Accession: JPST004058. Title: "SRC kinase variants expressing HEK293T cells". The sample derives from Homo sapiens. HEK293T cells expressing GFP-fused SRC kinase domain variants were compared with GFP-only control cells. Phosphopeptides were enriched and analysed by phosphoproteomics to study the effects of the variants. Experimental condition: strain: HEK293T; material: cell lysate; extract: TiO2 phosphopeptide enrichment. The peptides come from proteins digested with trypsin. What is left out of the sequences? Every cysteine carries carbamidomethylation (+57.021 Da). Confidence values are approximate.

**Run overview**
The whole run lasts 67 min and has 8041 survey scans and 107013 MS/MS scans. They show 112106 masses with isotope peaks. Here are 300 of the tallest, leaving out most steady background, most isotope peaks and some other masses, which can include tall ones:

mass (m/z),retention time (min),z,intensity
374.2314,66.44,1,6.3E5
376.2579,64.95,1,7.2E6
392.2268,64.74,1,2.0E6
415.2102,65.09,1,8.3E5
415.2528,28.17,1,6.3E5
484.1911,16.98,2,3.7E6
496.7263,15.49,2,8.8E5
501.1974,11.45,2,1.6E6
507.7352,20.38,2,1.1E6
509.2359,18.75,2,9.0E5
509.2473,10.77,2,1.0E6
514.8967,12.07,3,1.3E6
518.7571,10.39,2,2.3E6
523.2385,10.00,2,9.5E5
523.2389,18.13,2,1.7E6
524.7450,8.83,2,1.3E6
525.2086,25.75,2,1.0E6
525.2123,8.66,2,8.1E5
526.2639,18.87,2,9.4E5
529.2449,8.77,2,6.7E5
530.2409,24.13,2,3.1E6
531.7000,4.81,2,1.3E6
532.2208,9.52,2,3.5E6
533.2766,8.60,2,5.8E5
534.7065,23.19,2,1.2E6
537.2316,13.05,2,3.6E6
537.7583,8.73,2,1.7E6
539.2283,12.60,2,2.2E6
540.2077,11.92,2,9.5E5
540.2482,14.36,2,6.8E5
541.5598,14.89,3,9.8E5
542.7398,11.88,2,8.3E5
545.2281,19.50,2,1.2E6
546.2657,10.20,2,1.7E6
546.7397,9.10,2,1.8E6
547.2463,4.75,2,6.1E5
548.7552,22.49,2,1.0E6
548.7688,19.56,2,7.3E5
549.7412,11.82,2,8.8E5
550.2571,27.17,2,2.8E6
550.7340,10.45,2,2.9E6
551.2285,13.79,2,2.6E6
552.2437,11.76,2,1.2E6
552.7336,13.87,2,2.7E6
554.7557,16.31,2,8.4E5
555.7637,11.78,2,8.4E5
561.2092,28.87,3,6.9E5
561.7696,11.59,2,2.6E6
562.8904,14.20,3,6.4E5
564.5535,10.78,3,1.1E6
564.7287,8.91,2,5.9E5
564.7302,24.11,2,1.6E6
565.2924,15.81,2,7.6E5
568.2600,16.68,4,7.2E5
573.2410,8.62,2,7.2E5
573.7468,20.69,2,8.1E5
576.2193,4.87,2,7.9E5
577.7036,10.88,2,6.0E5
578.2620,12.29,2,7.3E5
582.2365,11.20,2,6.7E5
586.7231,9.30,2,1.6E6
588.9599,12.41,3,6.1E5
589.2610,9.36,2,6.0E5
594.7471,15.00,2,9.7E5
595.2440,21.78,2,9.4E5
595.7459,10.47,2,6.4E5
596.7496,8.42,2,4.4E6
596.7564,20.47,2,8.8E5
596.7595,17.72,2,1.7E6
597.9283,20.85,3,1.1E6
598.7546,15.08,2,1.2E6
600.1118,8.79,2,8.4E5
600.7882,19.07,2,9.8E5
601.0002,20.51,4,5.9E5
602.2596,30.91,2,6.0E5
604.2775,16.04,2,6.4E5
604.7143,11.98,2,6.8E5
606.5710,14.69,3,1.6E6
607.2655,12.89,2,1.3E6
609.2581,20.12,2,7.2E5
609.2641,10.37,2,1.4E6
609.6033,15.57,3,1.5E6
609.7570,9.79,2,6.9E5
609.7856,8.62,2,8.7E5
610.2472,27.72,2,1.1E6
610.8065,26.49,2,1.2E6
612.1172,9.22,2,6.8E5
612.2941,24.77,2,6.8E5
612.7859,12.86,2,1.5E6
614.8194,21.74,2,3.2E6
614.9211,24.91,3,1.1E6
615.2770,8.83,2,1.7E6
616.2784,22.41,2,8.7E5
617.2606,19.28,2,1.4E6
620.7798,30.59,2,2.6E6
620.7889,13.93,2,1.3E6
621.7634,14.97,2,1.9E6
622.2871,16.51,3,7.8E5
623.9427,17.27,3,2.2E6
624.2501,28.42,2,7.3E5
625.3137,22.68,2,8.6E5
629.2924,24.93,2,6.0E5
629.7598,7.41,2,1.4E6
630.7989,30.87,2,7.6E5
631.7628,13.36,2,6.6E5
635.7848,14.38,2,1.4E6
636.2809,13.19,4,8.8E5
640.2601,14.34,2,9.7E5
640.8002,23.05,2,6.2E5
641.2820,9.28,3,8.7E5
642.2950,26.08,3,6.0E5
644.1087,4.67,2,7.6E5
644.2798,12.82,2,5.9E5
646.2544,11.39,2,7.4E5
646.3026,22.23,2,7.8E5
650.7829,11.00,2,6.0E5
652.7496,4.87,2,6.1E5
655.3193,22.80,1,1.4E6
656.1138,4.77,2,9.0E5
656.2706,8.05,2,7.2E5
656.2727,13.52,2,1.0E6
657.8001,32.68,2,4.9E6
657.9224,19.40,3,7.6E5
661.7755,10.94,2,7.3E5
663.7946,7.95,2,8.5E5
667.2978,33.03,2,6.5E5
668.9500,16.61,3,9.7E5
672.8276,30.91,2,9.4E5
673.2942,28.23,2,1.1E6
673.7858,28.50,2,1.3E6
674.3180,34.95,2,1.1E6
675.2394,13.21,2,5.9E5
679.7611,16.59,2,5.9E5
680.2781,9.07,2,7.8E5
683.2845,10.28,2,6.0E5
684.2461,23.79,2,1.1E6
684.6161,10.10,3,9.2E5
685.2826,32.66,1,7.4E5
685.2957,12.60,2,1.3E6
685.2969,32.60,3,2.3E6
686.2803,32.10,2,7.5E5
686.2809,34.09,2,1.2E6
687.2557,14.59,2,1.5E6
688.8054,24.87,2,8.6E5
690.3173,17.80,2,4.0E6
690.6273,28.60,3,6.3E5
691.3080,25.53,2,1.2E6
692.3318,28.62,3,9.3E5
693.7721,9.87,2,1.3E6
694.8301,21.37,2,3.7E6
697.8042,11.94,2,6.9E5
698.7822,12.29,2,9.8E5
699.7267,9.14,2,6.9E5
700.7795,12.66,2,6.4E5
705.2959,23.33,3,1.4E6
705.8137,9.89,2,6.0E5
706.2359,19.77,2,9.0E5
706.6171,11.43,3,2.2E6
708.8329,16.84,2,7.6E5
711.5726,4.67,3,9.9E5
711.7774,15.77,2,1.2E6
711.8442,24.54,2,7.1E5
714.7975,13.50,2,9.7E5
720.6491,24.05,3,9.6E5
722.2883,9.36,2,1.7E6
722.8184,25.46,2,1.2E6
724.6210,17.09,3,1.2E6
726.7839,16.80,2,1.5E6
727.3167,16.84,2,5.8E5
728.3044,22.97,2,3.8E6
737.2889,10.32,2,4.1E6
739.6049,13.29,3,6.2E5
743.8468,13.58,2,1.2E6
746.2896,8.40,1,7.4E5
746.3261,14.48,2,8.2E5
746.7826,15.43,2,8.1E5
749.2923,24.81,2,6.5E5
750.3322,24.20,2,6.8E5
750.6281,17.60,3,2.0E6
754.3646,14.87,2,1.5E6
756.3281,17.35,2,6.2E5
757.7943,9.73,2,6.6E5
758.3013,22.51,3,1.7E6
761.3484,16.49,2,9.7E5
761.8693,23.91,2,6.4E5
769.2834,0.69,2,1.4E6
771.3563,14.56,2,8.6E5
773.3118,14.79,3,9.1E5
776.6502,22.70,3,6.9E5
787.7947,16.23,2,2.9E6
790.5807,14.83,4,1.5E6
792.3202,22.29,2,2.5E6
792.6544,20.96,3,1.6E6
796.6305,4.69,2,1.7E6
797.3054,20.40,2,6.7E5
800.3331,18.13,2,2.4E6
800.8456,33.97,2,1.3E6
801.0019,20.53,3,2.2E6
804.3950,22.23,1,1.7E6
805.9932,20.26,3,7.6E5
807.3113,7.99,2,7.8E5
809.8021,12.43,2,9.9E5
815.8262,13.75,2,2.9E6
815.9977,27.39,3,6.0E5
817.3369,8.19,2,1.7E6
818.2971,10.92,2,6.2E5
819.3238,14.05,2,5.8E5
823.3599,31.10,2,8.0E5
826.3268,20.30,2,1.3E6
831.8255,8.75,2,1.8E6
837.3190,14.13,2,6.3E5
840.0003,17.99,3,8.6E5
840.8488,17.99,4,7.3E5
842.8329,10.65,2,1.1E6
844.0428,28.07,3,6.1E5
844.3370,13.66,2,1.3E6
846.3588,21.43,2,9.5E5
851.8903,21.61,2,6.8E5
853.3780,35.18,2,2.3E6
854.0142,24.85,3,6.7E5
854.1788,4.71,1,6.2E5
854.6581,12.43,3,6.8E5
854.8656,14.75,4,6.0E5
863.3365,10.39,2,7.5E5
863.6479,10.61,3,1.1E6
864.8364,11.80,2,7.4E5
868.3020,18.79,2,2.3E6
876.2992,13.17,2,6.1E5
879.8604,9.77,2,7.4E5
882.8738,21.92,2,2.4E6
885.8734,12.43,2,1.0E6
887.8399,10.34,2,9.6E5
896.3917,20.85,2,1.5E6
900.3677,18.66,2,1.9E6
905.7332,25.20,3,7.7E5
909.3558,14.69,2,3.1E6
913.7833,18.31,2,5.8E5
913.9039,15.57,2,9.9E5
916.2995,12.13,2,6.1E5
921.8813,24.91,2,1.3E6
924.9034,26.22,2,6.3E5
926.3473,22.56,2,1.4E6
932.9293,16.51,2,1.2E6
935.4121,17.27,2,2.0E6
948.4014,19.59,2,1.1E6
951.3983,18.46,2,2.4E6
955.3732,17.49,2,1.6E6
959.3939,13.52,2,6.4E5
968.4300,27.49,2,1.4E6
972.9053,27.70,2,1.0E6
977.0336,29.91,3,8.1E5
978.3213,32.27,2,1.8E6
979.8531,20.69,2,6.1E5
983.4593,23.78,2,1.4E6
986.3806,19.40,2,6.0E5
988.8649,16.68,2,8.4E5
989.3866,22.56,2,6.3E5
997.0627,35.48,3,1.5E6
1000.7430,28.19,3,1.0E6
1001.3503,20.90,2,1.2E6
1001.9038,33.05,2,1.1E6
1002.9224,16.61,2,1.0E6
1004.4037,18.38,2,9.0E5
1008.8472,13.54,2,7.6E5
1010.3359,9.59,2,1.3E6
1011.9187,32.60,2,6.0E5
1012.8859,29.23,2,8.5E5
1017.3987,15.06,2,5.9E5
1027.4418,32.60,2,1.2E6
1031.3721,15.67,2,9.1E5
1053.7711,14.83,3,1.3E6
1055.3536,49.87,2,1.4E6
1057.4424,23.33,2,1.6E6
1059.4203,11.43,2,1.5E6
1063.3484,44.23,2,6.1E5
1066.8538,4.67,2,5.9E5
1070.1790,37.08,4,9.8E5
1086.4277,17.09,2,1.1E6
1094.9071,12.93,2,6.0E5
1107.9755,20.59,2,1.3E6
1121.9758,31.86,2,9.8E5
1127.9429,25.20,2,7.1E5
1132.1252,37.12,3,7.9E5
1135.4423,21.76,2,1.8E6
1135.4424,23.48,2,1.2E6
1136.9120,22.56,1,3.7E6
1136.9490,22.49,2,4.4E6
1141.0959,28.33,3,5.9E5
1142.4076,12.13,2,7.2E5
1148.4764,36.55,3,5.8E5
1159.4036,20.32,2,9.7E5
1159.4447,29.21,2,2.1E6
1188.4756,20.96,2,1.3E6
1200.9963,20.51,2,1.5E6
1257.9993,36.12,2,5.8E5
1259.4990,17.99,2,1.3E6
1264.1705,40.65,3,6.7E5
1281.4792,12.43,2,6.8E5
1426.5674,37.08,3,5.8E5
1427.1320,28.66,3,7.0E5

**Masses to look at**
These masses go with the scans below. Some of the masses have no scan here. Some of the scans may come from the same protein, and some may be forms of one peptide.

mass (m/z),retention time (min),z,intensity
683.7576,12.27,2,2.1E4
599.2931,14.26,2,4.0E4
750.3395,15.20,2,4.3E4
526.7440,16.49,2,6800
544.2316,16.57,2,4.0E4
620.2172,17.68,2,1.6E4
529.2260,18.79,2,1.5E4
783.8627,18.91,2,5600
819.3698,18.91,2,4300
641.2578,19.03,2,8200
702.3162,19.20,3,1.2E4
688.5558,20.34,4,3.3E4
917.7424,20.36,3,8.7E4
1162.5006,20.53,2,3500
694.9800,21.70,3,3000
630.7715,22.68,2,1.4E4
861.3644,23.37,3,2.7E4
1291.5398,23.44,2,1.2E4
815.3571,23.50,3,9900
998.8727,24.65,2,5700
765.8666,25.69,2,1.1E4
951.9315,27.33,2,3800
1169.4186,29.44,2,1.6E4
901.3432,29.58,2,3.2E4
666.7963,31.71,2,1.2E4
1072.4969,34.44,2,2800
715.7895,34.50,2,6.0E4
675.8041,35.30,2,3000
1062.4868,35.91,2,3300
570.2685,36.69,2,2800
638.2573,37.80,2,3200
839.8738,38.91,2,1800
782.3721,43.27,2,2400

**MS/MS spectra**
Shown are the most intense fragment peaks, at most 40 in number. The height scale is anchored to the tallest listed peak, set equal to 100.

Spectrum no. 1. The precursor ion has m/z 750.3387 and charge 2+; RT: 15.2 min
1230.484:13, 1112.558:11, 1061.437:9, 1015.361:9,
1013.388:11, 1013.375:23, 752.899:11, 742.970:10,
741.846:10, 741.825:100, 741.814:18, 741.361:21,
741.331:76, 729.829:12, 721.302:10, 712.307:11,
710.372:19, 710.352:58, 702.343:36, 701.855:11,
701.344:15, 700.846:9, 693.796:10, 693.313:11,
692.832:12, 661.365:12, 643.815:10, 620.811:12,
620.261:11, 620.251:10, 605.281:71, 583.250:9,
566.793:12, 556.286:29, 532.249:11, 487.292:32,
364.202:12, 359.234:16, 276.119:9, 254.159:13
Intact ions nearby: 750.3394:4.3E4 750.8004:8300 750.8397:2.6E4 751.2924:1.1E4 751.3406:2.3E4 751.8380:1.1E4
First choice: RPQGESY(+79.97)DQAIR
ID confidence: toss-up
Other possibilities: RPQGES(+79.97)YDQAIR [long shot]
The site of the modification is ambiguous.
From: Transcription elongation factor SPT6 (SUPT6H, Q7KZ85)
Fragment matches (best match):
mz,ion
741.83,precursor-NH3++
741.33,precursor-H2O++
487.29,y4+
1013.38,b8+
359.23,y3+
701.34,precursor-H3PO4++
254.16,b2+
364.20,b3-H2O+
1061.44,y8+

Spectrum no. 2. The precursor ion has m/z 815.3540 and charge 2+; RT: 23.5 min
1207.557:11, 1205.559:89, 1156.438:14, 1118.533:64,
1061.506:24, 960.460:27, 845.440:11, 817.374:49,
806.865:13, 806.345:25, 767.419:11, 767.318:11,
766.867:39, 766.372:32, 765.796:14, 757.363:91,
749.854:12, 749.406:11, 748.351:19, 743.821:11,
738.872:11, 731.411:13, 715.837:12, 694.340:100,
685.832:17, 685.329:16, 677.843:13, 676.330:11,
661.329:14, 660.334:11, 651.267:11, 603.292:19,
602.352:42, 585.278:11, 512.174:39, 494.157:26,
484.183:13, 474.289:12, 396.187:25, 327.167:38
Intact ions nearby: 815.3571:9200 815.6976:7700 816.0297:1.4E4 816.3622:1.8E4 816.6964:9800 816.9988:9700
First choice: GSS(+79.97)LSGTDDGAQEVVK
ID confidence: very likely
Other possibilities: GS(+79.97)SLSGTDDGAQEVVK [long shot]
The site of the modification is ambiguous.
From: Brefeldin A-inhibited guanine nucleotide-exchange protein 2 (ARFGEF2, Q9Y6D5)
Fragment matches (best match):
mz,ion
694.34,y14-H3PO4++
1205.56,y12+
1118.53,y11+
602.35,y5+
512.17,b5+
766.87,precursor-H3PO4++ M+1
327.17,b4-H3PO4+
766.37,precursor-H3PO4++
960.46,y9+
494.16,b5-H2O+
806.35,precursor-H2O++
1061.51,y10+
603.29,y12++
484.18,a5+
474.29,y4+
845.44,y8+

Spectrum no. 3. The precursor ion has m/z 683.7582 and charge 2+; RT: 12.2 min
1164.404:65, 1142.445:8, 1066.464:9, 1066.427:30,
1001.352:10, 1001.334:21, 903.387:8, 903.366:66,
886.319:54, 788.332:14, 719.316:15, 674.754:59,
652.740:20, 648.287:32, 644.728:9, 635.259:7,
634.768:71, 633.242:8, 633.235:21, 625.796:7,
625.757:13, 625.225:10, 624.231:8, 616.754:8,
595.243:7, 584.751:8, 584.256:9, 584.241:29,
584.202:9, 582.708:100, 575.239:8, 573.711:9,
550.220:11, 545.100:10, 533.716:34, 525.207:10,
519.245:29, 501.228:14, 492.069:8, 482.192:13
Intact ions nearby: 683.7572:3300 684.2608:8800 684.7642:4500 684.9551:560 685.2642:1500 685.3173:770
First choice: TTYDS(+79.97)AEEENK
ID confidence: near certain
Other possibilities: n/a
From: Claspin (CLSPN, Q9HAW4)
Fragment matches:
mz,ion
582.71,y9++
634.77,precursor-H3PO4++
903.37,y8-H3PO4+
1164.40,y9+
674.75,precursor-H2O++
886.32,y7+
533.72,y9-H3PO4++
648.29,y5+
1066.43,y9-H3PO4+
584.24,y10-H3PO4++
519.25,y4+
633.24,y10++
719.32,y6+
501.23,y4-H2O+
788.33,y7-H3PO4+
550.22,b5-H3PO4+
1001.35,y8+
573.71,y9-H2O++
624.23,y10-H2O++

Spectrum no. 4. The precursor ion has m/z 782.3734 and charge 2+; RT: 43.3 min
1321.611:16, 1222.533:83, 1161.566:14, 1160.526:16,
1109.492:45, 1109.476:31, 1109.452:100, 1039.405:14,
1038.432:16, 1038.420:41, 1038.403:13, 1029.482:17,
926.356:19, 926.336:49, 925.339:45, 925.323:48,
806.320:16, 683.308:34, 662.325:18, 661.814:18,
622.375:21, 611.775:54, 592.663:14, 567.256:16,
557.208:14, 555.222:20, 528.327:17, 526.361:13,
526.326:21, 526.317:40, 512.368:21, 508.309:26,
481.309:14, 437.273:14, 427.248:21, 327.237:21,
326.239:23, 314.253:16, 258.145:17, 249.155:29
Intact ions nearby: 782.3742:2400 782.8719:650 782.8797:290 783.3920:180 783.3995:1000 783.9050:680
First choice: ELVLALY(+79.97)DYQEK
ID confidence: toss-up
Other possibilities: ELVLALYDY(+79.97)QEK [toss-up]
The site of the modification is ambiguous.
From: Spectrin alpha chain, non-erythrocytic 1 (SPTAN1, Q13813)
Fragment matches (best match):
mz,ion
1109.45,y8+
1222.53,y9+
611.78,y9++
926.34,y6+ M+1
925.34,y6+
1038.42,y7+
508.31,b5-H2O+
526.33,b5+
555.22,y8++
258.15,y2-H2O+
1160.53,b9+
1321.61,y10+
437.27,b4-H2O+

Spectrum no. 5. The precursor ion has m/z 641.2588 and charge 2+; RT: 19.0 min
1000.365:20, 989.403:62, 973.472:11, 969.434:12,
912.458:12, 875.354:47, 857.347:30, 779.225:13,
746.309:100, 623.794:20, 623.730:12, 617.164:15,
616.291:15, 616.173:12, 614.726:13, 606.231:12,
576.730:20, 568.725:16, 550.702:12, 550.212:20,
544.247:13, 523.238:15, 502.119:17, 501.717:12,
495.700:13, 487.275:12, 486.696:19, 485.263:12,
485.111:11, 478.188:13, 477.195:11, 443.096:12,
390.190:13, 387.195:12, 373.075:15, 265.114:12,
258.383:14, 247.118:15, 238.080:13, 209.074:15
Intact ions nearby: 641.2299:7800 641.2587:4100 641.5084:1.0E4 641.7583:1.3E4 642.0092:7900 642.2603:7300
First choice: EYNEY(+79.97)ENIK
ID confidence: near certain
Other possibilities: n/a
From: Zinc finger protein Aiolos (IKZF3, Q9UKT9)
Fragment matches:
mz,ion
746.31,y5+
989.40,y7+
875.35,y6+
857.35,y6-H2O+
576.73,y8++
486.70,y7-NH3++
502.12,int EY(+79.97)E
373.08,int EY(+79.97)
779.23,b5+
265.11,a2+
485.26,y4-H2O+

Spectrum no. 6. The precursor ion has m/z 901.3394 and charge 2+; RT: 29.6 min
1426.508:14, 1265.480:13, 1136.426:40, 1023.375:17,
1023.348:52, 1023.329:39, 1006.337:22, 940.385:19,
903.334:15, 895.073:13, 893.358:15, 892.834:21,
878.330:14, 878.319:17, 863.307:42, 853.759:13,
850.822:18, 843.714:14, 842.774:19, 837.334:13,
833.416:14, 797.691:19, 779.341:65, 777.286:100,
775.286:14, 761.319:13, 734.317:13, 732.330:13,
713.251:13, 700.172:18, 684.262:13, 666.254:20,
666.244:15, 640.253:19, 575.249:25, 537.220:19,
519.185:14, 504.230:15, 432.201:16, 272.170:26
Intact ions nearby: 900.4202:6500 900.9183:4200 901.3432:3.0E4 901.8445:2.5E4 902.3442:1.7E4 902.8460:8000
First choice: TFQCELCSY(+79.97)TCPR
ID confidence: very likely
Other possibilities: n/a
From: Transcriptional repressor CTCF (CTCF, P49711)
Fragment matches:
mz,ion
777.29,y11++
779.34,b6+
1023.35,y7+
863.31,y6+
1136.43,y8+
272.17,y2+
892.83,precursor-NH3++
666.25,b5+
537.22,b4+
850.82,y12++
432.20,y3+
1265.48,y9+
713.25,y10++
761.32,b6-H2O+

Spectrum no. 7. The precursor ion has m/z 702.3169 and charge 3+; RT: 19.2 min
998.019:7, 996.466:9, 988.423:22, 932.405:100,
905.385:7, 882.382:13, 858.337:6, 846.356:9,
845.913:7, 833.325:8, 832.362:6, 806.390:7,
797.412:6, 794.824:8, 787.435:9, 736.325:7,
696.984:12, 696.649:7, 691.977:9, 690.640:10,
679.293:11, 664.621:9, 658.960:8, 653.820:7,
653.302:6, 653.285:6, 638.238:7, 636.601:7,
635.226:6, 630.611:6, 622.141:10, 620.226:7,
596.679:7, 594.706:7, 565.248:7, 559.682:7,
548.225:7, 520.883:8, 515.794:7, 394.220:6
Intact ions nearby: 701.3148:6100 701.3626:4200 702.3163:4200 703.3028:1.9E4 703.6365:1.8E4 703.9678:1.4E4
First choice: LQTASDESY(+79.97)KDPTNIQSK
ID confidence: toss-up
Other possibilities: n/a
From: Spectrin alpha chain, non-erythrocytic 1 (SPTAN1, Q13813), if the peptide is right
Fragment matches:
mz,ion
932.41,y16++
696.98,precursor-NH3+++ M+1
846.36,y14++
787.44,y7+
664.62,y17+++
736.33,y12-H2O++
696.65,precursor-NH3+++
832.36,b8+
394.22,y7++

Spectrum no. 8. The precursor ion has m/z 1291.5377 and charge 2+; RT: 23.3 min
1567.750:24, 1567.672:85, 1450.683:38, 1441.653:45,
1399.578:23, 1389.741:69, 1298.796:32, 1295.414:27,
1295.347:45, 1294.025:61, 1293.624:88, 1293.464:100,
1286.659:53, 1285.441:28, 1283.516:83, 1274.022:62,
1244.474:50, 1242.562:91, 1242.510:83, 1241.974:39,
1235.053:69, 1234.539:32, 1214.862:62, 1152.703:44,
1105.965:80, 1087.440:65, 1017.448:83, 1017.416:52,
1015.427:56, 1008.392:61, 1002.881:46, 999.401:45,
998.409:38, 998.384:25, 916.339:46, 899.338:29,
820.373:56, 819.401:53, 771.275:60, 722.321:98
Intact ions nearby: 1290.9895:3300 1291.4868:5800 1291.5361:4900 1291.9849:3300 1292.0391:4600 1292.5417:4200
First choice: QENCGAQQVPAGPGTST(+79.97)PPSS(+79.97)PVR
ID confidence: long shot
Other possibilities: QENCGAQQVPAGPGTS(+79.97)TPPSS(+79.97)PVR [long shot]; QENCGAQQVPAGPGTSTPPS(+79.97)S(+79.97)PVR [long shot]; QENCGAQQVPAGPGTST(+79.97)PPS(+79.97)SPVR [long shot]
The site of the modification is ambiguous.
From: tRNA-dihydrouridine(47) synthase [NAD(P)(+)]-like (DUS3L, Q96G46), if the peptide is right
Fragment matches (best match):
mz,ion
722.32,y6+
1242.56,precursor-H3PO4++
1567.67,y15+
1017.45,y20-NH3++
1105.97,y21++
1087.44,y9+
771.28,b7-NH3+
1015.43,b9+
998.41,b9-NH3+
899.34,b8-NH3+
1399.58,y13+

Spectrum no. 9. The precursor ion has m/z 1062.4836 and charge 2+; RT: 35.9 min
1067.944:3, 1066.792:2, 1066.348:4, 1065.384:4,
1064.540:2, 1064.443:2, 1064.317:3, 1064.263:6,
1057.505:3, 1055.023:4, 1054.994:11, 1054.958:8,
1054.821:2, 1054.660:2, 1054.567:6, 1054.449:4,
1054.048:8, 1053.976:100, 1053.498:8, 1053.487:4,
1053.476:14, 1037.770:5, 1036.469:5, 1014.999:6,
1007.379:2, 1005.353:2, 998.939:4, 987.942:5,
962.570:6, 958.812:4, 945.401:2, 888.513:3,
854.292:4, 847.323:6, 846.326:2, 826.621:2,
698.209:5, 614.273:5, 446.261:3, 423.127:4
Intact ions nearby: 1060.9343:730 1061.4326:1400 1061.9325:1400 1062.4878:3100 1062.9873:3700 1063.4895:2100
First choice: QEQIDNQYHS(+79.97)LLELGEK
ID confidence: long shot
Other possibilities: QEQIDNQY(+79.97)HSLLELGEK [long shot]
The site of the modification is ambiguous.
From: a variant or close relative of Spectrin alpha chain, non-erythrocytic 1 (SPTAN1, Q13813), if the peptide is right
Fragment matches (best match):
mz,ion
1053.98,precursor-NH3++
1053.48,precursor-H2O++
614.27,b5+
446.26,y4+

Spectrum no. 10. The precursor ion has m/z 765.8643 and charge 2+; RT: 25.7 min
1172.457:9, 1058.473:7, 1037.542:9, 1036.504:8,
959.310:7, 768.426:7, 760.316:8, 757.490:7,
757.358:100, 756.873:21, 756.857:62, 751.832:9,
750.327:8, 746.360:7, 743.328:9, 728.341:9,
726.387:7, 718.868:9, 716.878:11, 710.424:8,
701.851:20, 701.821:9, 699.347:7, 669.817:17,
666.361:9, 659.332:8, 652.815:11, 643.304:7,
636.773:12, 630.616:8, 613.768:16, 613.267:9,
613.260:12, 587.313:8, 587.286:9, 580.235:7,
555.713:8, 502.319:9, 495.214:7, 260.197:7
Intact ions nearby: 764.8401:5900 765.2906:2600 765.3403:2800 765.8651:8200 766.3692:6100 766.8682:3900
First choice: EVEHY(+79.97)KYELLK
ID confidence: likely
Other possibilities: EVEHYKY(+79.97)ELLK [long shot]
The site of the modification is ambiguous.
From: Schlafen family member 11 (SLFN11, Q7Z7L1)
Fragment matches (best match):
mz,ion
757.36,precursor-NH3++
756.86,precursor-H2O++
716.88,precursor-H3PO4++
587.29,y8++
502.32,y4+
1036.50,y7+
260.20,y2+
643.30,y9-NH3++
495.21,b4+

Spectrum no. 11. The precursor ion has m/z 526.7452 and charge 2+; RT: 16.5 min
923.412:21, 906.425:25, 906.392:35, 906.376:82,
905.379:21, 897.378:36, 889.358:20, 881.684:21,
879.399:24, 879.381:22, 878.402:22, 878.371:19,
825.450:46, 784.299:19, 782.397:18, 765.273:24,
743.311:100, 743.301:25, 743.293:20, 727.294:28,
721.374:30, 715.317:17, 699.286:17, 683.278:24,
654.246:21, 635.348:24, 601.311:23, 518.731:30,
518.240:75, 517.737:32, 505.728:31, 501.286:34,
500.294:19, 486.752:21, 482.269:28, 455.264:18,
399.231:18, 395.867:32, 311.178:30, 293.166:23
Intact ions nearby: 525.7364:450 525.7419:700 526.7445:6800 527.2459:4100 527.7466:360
First choice: RLETY(+79.97)YK
ID confidence: very likely
Other possibilities: n/a
From: Adenylate kinase isoenzyme 1 (AK1, P00568)
Fragment matches:
mz,ion
743.31,b5+
906.38,b6+
518.24,precursor-NH3++
517.74,precursor-H2O++
482.27,b4-H2O+
765.27,y5-H2O+
654.25,y4+
889.36,b6-NH3+
878.37,y6-H2O+
399.23,b3+
715.32,a5+

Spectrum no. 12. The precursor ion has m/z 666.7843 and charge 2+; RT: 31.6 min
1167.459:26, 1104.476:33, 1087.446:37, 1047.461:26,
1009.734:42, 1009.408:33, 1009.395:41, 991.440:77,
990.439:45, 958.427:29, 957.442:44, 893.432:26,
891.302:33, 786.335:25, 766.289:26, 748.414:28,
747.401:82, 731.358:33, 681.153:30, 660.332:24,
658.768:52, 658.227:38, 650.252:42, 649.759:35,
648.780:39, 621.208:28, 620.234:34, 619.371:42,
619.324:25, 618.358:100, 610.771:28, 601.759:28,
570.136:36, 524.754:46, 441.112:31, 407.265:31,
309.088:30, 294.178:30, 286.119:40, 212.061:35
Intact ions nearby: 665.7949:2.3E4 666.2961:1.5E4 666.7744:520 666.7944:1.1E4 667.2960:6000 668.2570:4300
First choice: NNNY(+79.97)EPNLFK
ID confidence: near certain
Other possibilities: n/a
From: Breast cancer type 2 susceptibility protein (BRCA2, P51587)
Fragment matches:
mz,ion
618.36,y5+
747.40,y6+
990.44,y7+
1087.45,y8-NH3+
1104.48,y8+
407.27,y3+
294.18,y2+

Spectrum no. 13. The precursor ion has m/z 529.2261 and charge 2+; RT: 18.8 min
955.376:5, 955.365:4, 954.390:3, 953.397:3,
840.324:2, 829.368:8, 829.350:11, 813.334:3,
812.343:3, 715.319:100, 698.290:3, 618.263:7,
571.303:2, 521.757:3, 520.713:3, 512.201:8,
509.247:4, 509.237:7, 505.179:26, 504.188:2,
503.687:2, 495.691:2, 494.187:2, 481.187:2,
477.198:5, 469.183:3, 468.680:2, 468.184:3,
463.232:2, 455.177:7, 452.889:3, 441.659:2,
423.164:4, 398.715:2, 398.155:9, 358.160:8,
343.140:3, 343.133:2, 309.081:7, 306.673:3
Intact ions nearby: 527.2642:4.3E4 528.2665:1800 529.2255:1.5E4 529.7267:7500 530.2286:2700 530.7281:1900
First choice: NNNPLY(+79.97)SR
ID confidence: near certain
Other possibilities: n/a
From: Condensin-2 complex subunit H2 (NCAPH2, Q6IBW4)
Fragment matches:
mz,ion
715.32,y5+
505.18,y3+
358.16,y5++
829.37,y6+
618.26,y4+
423.16,b4-NH3+
520.71,precursor-NH3++
812.34,y6-NH3+
698.29,y5-NH3+
343.13,b3+

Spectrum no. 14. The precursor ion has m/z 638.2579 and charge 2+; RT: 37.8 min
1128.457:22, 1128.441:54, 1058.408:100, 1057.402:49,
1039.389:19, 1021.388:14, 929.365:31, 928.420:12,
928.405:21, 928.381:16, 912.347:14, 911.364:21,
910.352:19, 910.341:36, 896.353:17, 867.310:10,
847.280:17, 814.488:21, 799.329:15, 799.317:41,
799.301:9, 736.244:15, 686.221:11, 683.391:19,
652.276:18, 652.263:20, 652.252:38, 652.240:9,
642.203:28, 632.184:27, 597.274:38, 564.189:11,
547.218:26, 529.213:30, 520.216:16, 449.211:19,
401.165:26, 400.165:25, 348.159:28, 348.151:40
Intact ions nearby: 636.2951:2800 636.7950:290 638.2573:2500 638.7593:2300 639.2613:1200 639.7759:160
First choice: FAEEFY(+79.97)SFR
ID confidence: near certain
Other possibilities: n/a
From: Cell division cycle-associated 7-like protein (CDCA7L, Q96GN5)
Fragment matches:
mz,ion
1128.44,y8+
1057.40,y7+
799.32,y5+
652.25,y4+
529.21,y7++
348.16,b3+
400.17,y5++
1039.39,y7-H2O+
910.35,y6-H2O+
928.38,y6+
867.31,b6+

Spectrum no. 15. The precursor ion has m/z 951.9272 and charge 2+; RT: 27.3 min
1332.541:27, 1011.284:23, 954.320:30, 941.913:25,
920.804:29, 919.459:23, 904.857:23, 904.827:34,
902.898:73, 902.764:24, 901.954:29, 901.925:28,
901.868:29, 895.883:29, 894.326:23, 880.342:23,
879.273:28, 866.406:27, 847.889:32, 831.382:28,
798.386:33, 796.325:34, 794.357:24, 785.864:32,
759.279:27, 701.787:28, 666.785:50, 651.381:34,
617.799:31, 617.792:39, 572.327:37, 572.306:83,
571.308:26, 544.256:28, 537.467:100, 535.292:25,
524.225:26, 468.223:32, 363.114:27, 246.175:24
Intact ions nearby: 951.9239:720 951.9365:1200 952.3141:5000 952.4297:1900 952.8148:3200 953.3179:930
First choice: ISLEQPPNGSDT(+79.97)PNPEK
ID confidence: toss-up
Other possibilities: ISLEQPPNGS(+79.97)DTPNPEK [long shot]
The site of the modification is ambiguous.
From: Probable ATP-dependent RNA helicase DDX20 (DDX20, Q9UHI6), if the peptide is right
Fragment matches (best match):
mz,ion
666.79,y12++
617.79,y12-H3PO4++
1332.54,y12+
571.31,b5+
880.34,y7+
919.46,b9-NH3+

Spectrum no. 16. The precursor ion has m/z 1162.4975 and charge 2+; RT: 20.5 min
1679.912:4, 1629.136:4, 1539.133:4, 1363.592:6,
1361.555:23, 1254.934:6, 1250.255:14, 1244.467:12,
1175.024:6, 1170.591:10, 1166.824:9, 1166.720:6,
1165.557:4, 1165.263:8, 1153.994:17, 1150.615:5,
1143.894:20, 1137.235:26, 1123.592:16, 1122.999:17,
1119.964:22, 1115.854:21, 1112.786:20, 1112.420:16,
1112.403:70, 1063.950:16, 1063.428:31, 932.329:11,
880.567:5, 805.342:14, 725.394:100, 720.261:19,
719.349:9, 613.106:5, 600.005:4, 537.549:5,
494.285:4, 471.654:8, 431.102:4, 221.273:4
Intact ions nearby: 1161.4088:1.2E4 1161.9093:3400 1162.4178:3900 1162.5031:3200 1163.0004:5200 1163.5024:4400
First choice: VRKPEDPEECPEEVY(+79.97)DPR
ID confidence: toss-up
Other possibilities: n/a
From: PSME3-interacting protein (PSME3IP1, Q9GZU8), if the peptide is right
Fragment matches:
mz,ion
725.39,b6+
1153.99,precursor-NH3++
1244.47,y9+

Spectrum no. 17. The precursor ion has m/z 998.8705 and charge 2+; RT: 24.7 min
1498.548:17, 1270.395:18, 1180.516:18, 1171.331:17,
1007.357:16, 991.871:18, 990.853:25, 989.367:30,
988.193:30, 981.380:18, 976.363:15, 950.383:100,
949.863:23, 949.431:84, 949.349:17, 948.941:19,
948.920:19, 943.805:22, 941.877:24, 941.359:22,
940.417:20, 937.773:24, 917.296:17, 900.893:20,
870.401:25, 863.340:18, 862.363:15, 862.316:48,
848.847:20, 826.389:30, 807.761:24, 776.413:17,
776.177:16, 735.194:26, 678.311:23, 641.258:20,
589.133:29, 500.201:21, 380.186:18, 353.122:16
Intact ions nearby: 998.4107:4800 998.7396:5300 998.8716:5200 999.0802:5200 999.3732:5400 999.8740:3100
First choice: DSAPELNVSS(+79.97)S(+79.97)ETEEDK
ID confidence: long shot
Other possibilities: DSAPELNVSS(+79.97)SET(+79.97)EEDK [long shot]; DSAPELNVS(+79.97)SSET(+79.97)EEDK [long shot]; DSAPELNVS(+79.97)SS(+79.97)ETEEDK [long shot]
The site of the modification is ambiguous.
From: Ubiquitin carboxyl-terminal hydrolase 48 (USP48, Q86UV5), if the peptide is right
Fragment matches (best match):
mz,ion
862.32,y14++
826.39,b8+
949.86,precursor-H3PO4++
941.36,y16++
500.20,b5+
848.85,y15-H3PO4++
1270.40,y10+
917.30,y7+
1171.33,y9+

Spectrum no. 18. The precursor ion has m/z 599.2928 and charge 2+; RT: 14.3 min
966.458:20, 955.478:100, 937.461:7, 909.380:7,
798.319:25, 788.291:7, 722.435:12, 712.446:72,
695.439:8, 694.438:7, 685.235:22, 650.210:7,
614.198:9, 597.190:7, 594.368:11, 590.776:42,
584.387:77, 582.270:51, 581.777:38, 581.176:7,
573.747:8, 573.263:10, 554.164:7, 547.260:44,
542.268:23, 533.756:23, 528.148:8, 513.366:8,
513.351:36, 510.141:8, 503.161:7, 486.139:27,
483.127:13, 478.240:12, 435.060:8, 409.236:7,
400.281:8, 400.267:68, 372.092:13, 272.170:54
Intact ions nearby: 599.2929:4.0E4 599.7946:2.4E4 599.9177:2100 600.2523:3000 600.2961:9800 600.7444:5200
First choice: NQY(+79.97)QALKPR
ID confidence: near certain
Other possibilities: n/a
From: Claspin (CLSPN, Q9HAW4)
Fragment matches:
mz,ion
955.48,y7+
584.39,y5+
712.45,y6+
400.27,y3+
272.17,y2+
590.78,precursor-NH3++
513.35,y4+
486.14,b3+
798.32,b6+
533.76,y8-NH3++
542.27,y8++
685.24,b5+
478.24,y7++
614.20,b4+
909.38,b7-NH3+

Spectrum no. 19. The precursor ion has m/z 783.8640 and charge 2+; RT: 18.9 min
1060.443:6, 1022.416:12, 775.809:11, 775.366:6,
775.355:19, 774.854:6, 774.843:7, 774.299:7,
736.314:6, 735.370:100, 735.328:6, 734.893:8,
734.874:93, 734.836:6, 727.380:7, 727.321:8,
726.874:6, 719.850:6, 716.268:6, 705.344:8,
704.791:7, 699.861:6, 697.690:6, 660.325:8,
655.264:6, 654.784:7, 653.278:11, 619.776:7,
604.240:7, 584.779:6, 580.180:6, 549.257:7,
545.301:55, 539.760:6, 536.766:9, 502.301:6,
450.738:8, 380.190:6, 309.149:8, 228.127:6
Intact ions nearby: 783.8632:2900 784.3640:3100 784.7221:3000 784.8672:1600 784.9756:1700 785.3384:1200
First choice: AGTVS(+79.97)PGKEDPVSSR
ID confidence: very likely
Other possibilities: n/a
From: G protein-regulated inducer of neurite outgrowth 1 (GPRIN1, Q7Z2K8)
Fragment matches:
mz,ion
735.37,precursor-H3PO4++ M+1
734.87,precursor-H3PO4++
545.30,y5+
775.36,precursor-NH3++
1022.42,b10+
653.28,b13++
660.33,y6+
619.78,y11++
774.85,precursor-H2O++

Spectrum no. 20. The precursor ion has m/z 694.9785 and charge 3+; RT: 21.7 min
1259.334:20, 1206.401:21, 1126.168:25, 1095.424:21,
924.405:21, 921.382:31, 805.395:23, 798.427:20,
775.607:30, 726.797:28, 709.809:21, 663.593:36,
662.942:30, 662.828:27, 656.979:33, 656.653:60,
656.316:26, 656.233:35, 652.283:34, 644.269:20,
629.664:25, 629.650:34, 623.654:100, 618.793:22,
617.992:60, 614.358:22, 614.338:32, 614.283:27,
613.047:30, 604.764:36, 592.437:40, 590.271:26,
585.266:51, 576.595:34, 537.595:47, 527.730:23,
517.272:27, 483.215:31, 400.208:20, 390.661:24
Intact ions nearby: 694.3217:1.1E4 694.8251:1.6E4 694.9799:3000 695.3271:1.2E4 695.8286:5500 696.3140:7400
First choice: no confident match

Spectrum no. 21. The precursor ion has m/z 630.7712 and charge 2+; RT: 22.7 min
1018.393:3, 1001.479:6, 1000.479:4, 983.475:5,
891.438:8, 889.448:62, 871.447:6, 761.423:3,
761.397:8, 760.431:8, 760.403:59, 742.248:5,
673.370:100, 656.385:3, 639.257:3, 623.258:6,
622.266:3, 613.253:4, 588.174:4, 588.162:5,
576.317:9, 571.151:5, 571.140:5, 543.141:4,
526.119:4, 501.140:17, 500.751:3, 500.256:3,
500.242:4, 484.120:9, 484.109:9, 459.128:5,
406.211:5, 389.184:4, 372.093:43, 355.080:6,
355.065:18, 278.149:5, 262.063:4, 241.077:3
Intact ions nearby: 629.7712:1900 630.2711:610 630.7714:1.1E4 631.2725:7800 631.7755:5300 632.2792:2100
First choice: Y(+79.97)QESPGIQMK
ID confidence: near certain
Other possibilities: n/a
From: Probable ATP-dependent RNA helicase DDX20 (DDX20, Q9UHI6)
Fragment matches:
mz,ion
673.37,y6+
889.45,y8+
760.40,y7+
372.09,b2+
355.07,b2-NH3+
501.14,b3+
484.11,b3-NH3+
576.32,y5+
871.45,y8-H2O+
571.14,b4-NH3+
742.25,b6+
278.15,y2+
406.21,y3+
588.17,b4+
1000.48,y9-NH3+
389.18,y3-NH3+
500.26,y9-H2O++
622.27,precursor-NH3++
500.75,y9-NH3++

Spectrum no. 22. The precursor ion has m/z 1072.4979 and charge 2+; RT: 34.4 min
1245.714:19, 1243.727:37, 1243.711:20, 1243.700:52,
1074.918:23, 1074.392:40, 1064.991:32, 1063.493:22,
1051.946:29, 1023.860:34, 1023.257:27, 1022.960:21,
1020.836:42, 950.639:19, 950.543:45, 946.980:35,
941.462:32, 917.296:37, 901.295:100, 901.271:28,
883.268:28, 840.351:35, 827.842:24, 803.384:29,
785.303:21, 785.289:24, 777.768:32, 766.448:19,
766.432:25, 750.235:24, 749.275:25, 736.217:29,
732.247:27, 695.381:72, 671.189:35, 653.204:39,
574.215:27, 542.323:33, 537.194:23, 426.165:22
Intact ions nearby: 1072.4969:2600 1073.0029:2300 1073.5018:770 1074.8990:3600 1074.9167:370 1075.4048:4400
First choice: GSSET(+79.97)ETEPPVALAPGPAPTR
ID confidence: long shot
Other possibilities: GSSETET(+79.97)EPPVALAPGPAPTR [long shot]; GSS(+79.97)ETETEPPVALAPGPAPTR [long shot]; GS(+79.97)SETETEPPVALAPGPAPTR [long shot]
The site of the modification is ambiguous.
From: Steroid hormone receptor ERR1 (ESRRA, P11474)
Fragment matches (best match):
mz,ion
695.38,y7+
950.54,y10+
671.19,b6+
883.27,b8-H2O+
901.27,b8+
766.43,y8+
1063.49,precursor-H2O++
1243.71,y13+

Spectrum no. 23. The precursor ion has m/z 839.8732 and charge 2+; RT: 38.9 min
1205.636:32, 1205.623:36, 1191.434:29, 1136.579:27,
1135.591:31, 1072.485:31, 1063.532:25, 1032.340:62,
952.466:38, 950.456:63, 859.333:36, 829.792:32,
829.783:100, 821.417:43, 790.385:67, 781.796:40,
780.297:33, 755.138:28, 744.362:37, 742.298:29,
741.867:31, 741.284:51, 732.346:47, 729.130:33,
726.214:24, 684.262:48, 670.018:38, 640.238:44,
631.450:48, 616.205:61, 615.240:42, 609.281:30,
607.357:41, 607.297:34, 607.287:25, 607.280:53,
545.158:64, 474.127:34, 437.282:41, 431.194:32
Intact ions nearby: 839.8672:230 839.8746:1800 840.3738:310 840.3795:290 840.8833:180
First choice: TY(+79.97)EAALETIQNMSK
ID confidence: very likely
Other possibilities: n/a
From: 26S proteasome non-ATPase regulatory subunit 11 (PSMD11, O00231)
Fragment matches:
mz,ion
545.16,b4+
950.46,y8+
616.21,b5+
821.42,y7+
1205.62,y11+
474.13,b3+
607.29,y5+
1063.53,y9+

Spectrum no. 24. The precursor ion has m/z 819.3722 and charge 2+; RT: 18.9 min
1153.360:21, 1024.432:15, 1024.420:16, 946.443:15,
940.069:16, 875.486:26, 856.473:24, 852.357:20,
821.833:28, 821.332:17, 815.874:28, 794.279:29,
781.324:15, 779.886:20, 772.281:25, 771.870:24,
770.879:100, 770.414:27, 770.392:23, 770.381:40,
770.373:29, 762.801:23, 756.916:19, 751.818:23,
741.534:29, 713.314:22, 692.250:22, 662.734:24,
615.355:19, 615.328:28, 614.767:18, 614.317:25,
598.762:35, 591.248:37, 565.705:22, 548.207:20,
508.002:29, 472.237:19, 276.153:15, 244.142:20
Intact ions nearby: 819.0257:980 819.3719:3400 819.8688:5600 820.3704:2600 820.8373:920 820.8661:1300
First choice: GASLDGERAS(+79.97)PEAAAR
ID confidence: toss-up
Other possibilities: GAS(+79.97)LDGERASPEAAAR [long shot]
The site of the modification is ambiguous.
From: Isoform 2 of Protein KRBA1 (KRBA1, A5PL33-2), if the peptide is right
Fragment matches (best match):
mz,ion
770.38,precursor-H3PO4++
614.32,y6+
852.36,y8+
1024.42,b10+
781.32,y7+

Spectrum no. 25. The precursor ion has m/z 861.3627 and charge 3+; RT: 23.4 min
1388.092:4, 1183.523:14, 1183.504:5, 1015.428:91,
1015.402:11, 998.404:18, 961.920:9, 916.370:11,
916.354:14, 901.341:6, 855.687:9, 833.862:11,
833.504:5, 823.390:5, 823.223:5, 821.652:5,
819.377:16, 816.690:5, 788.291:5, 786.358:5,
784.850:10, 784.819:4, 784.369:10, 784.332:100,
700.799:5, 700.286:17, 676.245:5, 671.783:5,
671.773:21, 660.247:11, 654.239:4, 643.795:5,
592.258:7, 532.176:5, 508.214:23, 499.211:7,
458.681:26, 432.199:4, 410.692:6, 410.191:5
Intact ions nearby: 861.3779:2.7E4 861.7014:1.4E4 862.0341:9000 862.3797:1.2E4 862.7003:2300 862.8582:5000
First choice: QENCGAQQVPAGPGTST(+79.97)PPSS(+79.97)PVR
ID confidence: long shot
Other possibilities: QENCGAQQVPAGPGTS(+79.97)TPPSS(+79.97)PVR [long shot]; QENCGAQQVPAGPGT(+79.97)STPPSS(+79.97)PVR [long shot]; QENCGAQQVPAGPGTST(+79.97)PPS(+79.97)SPVR [long shot]
The site of the modification is ambiguous.
From: tRNA-dihydrouridine(47) synthase [NAD(P)(+)]-like (DUS3L, Q96G46), if the peptide is right
Fragment matches (best match):
mz,ion
784.33,y15++
1015.43,b9+
671.77,y12++
998.40,b9-NH3+
700.29,y13++
819.38,y7+
1183.52,b11+
916.35,b8+
660.25,b6+
833.86,y16++
961.92,y18++
855.69,precursor-NH3+++
788.29,b7+
532.18,b4+
410.19,y7++

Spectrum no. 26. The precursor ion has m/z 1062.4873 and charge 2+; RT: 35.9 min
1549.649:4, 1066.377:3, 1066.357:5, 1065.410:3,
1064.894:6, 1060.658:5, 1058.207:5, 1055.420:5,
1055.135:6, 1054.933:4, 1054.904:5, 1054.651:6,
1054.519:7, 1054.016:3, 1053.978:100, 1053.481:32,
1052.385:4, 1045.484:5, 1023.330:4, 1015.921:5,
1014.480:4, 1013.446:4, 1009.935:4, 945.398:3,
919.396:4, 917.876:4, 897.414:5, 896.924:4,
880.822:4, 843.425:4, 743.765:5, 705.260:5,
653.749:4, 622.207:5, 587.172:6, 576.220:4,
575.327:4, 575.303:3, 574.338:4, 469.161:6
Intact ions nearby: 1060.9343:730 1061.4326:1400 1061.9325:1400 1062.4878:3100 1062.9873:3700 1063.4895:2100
First choice: QEQIDNQYHS(+79.97)LLELGEK
ID confidence: toss-up
Other possibilities: QEQIDNQY(+79.97)HSLLELGEK [long shot]
The site of the modification is ambiguous.
From: a variant or close relative of Spectrin alpha chain, non-erythrocytic 1 (SPTAN1, Q13813), if the peptide is right
Fragment matches (best match):
mz,ion
1053.98,precursor-NH3++
1053.48,precursor-H2O++
653.75,b10-NH3++
1549.65,b12+
575.30,y5+

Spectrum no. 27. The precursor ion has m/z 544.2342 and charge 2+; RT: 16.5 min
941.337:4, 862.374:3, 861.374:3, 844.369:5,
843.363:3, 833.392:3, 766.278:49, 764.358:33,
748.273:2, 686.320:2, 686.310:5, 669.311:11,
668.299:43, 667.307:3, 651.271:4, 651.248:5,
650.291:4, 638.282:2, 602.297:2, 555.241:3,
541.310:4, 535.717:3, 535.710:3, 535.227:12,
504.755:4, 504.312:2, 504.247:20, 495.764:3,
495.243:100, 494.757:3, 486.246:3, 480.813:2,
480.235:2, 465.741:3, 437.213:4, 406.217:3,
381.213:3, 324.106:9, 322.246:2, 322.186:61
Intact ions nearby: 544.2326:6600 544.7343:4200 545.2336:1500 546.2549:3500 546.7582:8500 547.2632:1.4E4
First choice: RS(+79.97)PTEDFR
ID confidence: near certain
Other possibilities: n/a
From: RNA-binding protein 12B (RBM12B, Q8IXT5)
Fragment matches:
mz,ion
495.24,precursor-H3PO4++
322.19,y2+
766.28,b6+
668.30,b6-H3PO4+
764.36,y6+
535.23,precursor-H2O++
324.11,b2+
651.25,b5+
437.21,y3+
667.31,y5+
535.72,precursor-NH3++

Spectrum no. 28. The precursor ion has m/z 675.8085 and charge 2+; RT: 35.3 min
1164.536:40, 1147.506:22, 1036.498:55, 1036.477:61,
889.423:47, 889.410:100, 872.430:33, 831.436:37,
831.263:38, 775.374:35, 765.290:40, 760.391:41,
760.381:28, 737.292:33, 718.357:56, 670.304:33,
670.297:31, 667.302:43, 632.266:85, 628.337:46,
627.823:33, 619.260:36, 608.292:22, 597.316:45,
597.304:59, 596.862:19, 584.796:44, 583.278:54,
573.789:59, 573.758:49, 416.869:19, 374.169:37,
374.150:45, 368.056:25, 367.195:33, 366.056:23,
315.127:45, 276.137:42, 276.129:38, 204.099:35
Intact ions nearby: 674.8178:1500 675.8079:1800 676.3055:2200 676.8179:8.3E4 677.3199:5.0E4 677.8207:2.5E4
First choice: ADQFEYVMYGK
ID confidence: near certain
Other possibilities: n/a
From: DNA-directed RNA polymerases I, II, and III subunit RPABC3 (POLR2H, P52434)
Fragment matches:
mz,ion
889.41,y7+
1036.48,y8+
597.30,y5+
315.13,b3+
1164.54,y9+
367.20,y3+
1147.51,y9-NH3+

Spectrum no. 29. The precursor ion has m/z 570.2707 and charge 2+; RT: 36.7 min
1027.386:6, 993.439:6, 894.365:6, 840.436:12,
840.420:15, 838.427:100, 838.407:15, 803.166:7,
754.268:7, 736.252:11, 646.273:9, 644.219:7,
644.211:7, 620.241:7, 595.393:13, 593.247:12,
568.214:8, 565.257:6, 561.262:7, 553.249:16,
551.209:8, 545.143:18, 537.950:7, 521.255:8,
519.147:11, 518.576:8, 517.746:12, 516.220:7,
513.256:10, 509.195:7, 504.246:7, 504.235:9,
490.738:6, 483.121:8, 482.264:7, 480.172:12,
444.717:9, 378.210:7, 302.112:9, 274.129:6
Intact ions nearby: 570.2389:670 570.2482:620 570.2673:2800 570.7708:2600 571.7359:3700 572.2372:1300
First choice: DWY(+79.97)VHLVK
ID confidence: near certain
Other possibilities: n/a
From: Huntingtin (HTT, P42858)
Fragment matches:
mz,ion
838.43,y6+
545.14,b3+
595.39,y5+
593.25,int Y(+79.97)VHL
302.11,b2+
644.21,b4+
561.26,precursor-H2O++
504.25,y7-NH3++
894.37,b6+
993.44,b7+

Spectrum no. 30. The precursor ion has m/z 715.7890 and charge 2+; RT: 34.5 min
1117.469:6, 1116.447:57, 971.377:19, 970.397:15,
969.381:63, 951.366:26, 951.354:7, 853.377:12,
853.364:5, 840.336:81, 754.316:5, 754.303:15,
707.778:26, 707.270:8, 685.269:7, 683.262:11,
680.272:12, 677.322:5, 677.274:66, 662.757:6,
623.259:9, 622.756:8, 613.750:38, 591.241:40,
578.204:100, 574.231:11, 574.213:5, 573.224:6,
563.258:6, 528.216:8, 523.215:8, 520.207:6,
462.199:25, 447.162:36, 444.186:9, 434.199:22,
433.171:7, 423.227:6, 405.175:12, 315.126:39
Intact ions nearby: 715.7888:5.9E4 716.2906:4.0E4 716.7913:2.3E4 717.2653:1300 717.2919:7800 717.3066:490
Against scan 28, the neutral mass is about 79.96 Da heavier. The peaks in common include that scan's b3+. Moved by the same mass: scan 28's y3+ to 447.16, y5+ to 677.27, y7+ to 969.38, y8+ to 1116.45.
First choice: ADQFEYVMY(+79.97)GK
ID confidence: near certain
Other possibilities: n/a
From: DNA-directed RNA polymerases I, II, and III subunit RPABC3 (POLR2H, P52434)
Fragment matches:
mz,ion
578.20,y4+
840.34,y6+
677.27,y5+
969.38,y7+
1116.45,y8+
591.24,b5+
315.13,b3+
613.75,y9-H2O++
447.16,y3+
951.37,y7-H2O+
462.20,b4+
754.30,b6+
680.27,y10++
405.18,int QFE
853.38,b7+
623.26,y9++ M+1
444.19,b4-H2O+
707.27,precursor-NH3++
622.76,y9++
573.22,b5-H2O+
520.21,int DQFE
574.21,b5-NH3+

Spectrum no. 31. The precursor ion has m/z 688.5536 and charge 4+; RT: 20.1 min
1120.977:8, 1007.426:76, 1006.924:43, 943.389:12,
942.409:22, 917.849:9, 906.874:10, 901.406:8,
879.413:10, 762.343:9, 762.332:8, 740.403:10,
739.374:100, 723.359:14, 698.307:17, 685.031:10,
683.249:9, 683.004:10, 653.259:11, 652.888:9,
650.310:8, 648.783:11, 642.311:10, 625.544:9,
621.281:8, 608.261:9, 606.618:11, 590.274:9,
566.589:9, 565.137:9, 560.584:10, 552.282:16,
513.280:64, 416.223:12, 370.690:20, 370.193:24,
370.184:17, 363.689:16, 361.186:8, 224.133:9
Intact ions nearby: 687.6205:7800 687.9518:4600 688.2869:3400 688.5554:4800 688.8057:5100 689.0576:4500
First choice: RREEGPPPPS(+79.97)PDGASSDAEPEPPSGR
ID confidence: very likely
Other possibilities: n/a
From: Structural maintenance of chromosomes protein 4 (SMC4, Q9NTJ3)
Fragment matches:
mz,ion
739.37,y7+
1007.43,b19++ M+1
513.28,y5+
1006.92,b19++
370.19,y7++
942.41,b18++
698.31,b12++
416.22,y4+
906.87,b17++
642.31,y6+
566.59,b16+++
361.19,y7-H2O++
762.33,b14++

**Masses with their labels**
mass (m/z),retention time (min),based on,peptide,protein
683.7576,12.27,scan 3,TTYDS(+79.97)AEEENK,CLSPN
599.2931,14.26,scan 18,NQY(+79.97)QALKPR,CLSPN
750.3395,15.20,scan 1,RPQGESY(+79.97)DQAIR (site uncertain),SUPT6H
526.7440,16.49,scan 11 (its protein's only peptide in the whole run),RLETY(+79.97)YK,AK1 (rests on one peptide)
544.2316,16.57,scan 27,RS(+79.97)PTEDFR,RBM12B
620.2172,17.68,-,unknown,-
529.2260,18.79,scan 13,NNNPLY(+79.97)SR,NCAPH2
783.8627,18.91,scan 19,AGTVS(+79.97)PGKEDPVSSR,GPRIN1
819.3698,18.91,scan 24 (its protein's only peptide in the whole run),GASLDGERAS(+79.97)PEAAAR (only a guess),"KRBA1, if the peptide is right (rests on one peptide)"
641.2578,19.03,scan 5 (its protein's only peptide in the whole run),EYNEY(+79.97)ENIK,IKZF3 (rests on one peptide)
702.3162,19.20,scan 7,LQTASDESY(+79.97)KDPTNIQSK (uncertain),"SPTAN1, if the peptide is right"
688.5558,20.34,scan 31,RREEGPPPPS(+79.97)PDGASSDAEPEPPSGR,SMC4
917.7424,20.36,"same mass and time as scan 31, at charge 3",RREEGPPPPS(+79.97)PDGASSDAEPEPPSGR,SMC4
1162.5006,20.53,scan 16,VRKPEDPEECPEEVY(+79.97)DPR (uncertain),"PSME3IP1, if the peptide is right"
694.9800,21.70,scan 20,unknown,-
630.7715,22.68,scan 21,Y(+79.97)QESPGIQMK,DDX20
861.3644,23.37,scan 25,QENCGAQQVPAGPGTST(+79.97)PPSS(+79.97)PVR (only a guess),"DUS3L, if the peptide is right"
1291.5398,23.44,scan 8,QENCGAQQVPAGPGTST(+79.97)PPSS(+79.97)PVR (only a guess),"DUS3L, if the peptide is right"
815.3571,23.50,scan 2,GSS(+79.97)LSGTDDGAQEVVK (site uncertain),ARFGEF2
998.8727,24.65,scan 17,DSAPELNVSS(+79.97)S(+79.97)ETEEDK (only a guess),"USP48, if the peptide is right"
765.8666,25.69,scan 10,EVEHY(+79.97)KYELLK (site uncertain),SLFN11
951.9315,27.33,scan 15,ISLEQPPNGSDT(+79.97)PNPEK (uncertain),"DDX20, if the peptide is right"
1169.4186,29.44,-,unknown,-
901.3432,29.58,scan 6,TFQCELCSY(+79.97)TCPR,CTCF
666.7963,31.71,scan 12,NNNY(+79.97)EPNLFK,BRCA2
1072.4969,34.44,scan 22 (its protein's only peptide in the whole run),GSSET(+79.97)ETEPPVALAPGPAPTR (site uncertain),ESRRA (rests on one peptide)
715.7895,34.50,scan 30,ADQFEYVMY(+79.97)GK,POLR2H
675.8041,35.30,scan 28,ADQFEYVMYGK,POLR2H
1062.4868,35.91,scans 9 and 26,QEQIDNQYHS(+79.97)LLELGEK (only a guess),"a variant or close relative of SPTAN1, if the peptide is right"
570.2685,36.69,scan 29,DWY(+79.97)VHLVK,HTT
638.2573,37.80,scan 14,FAEEFY(+79.97)SFR,CDCA7L
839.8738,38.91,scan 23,TY(+79.97)EAALETIQNMSK,PSMD11
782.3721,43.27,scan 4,ELVLALY(+79.97)DYQEK (site uncertain),SPTAN1

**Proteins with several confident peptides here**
- Scans 3 and 18: 2 peptides of Claspin (CLSPN, Q9HAW4). These scans cover residues 79-89 and 885-893 of its 1339 residues.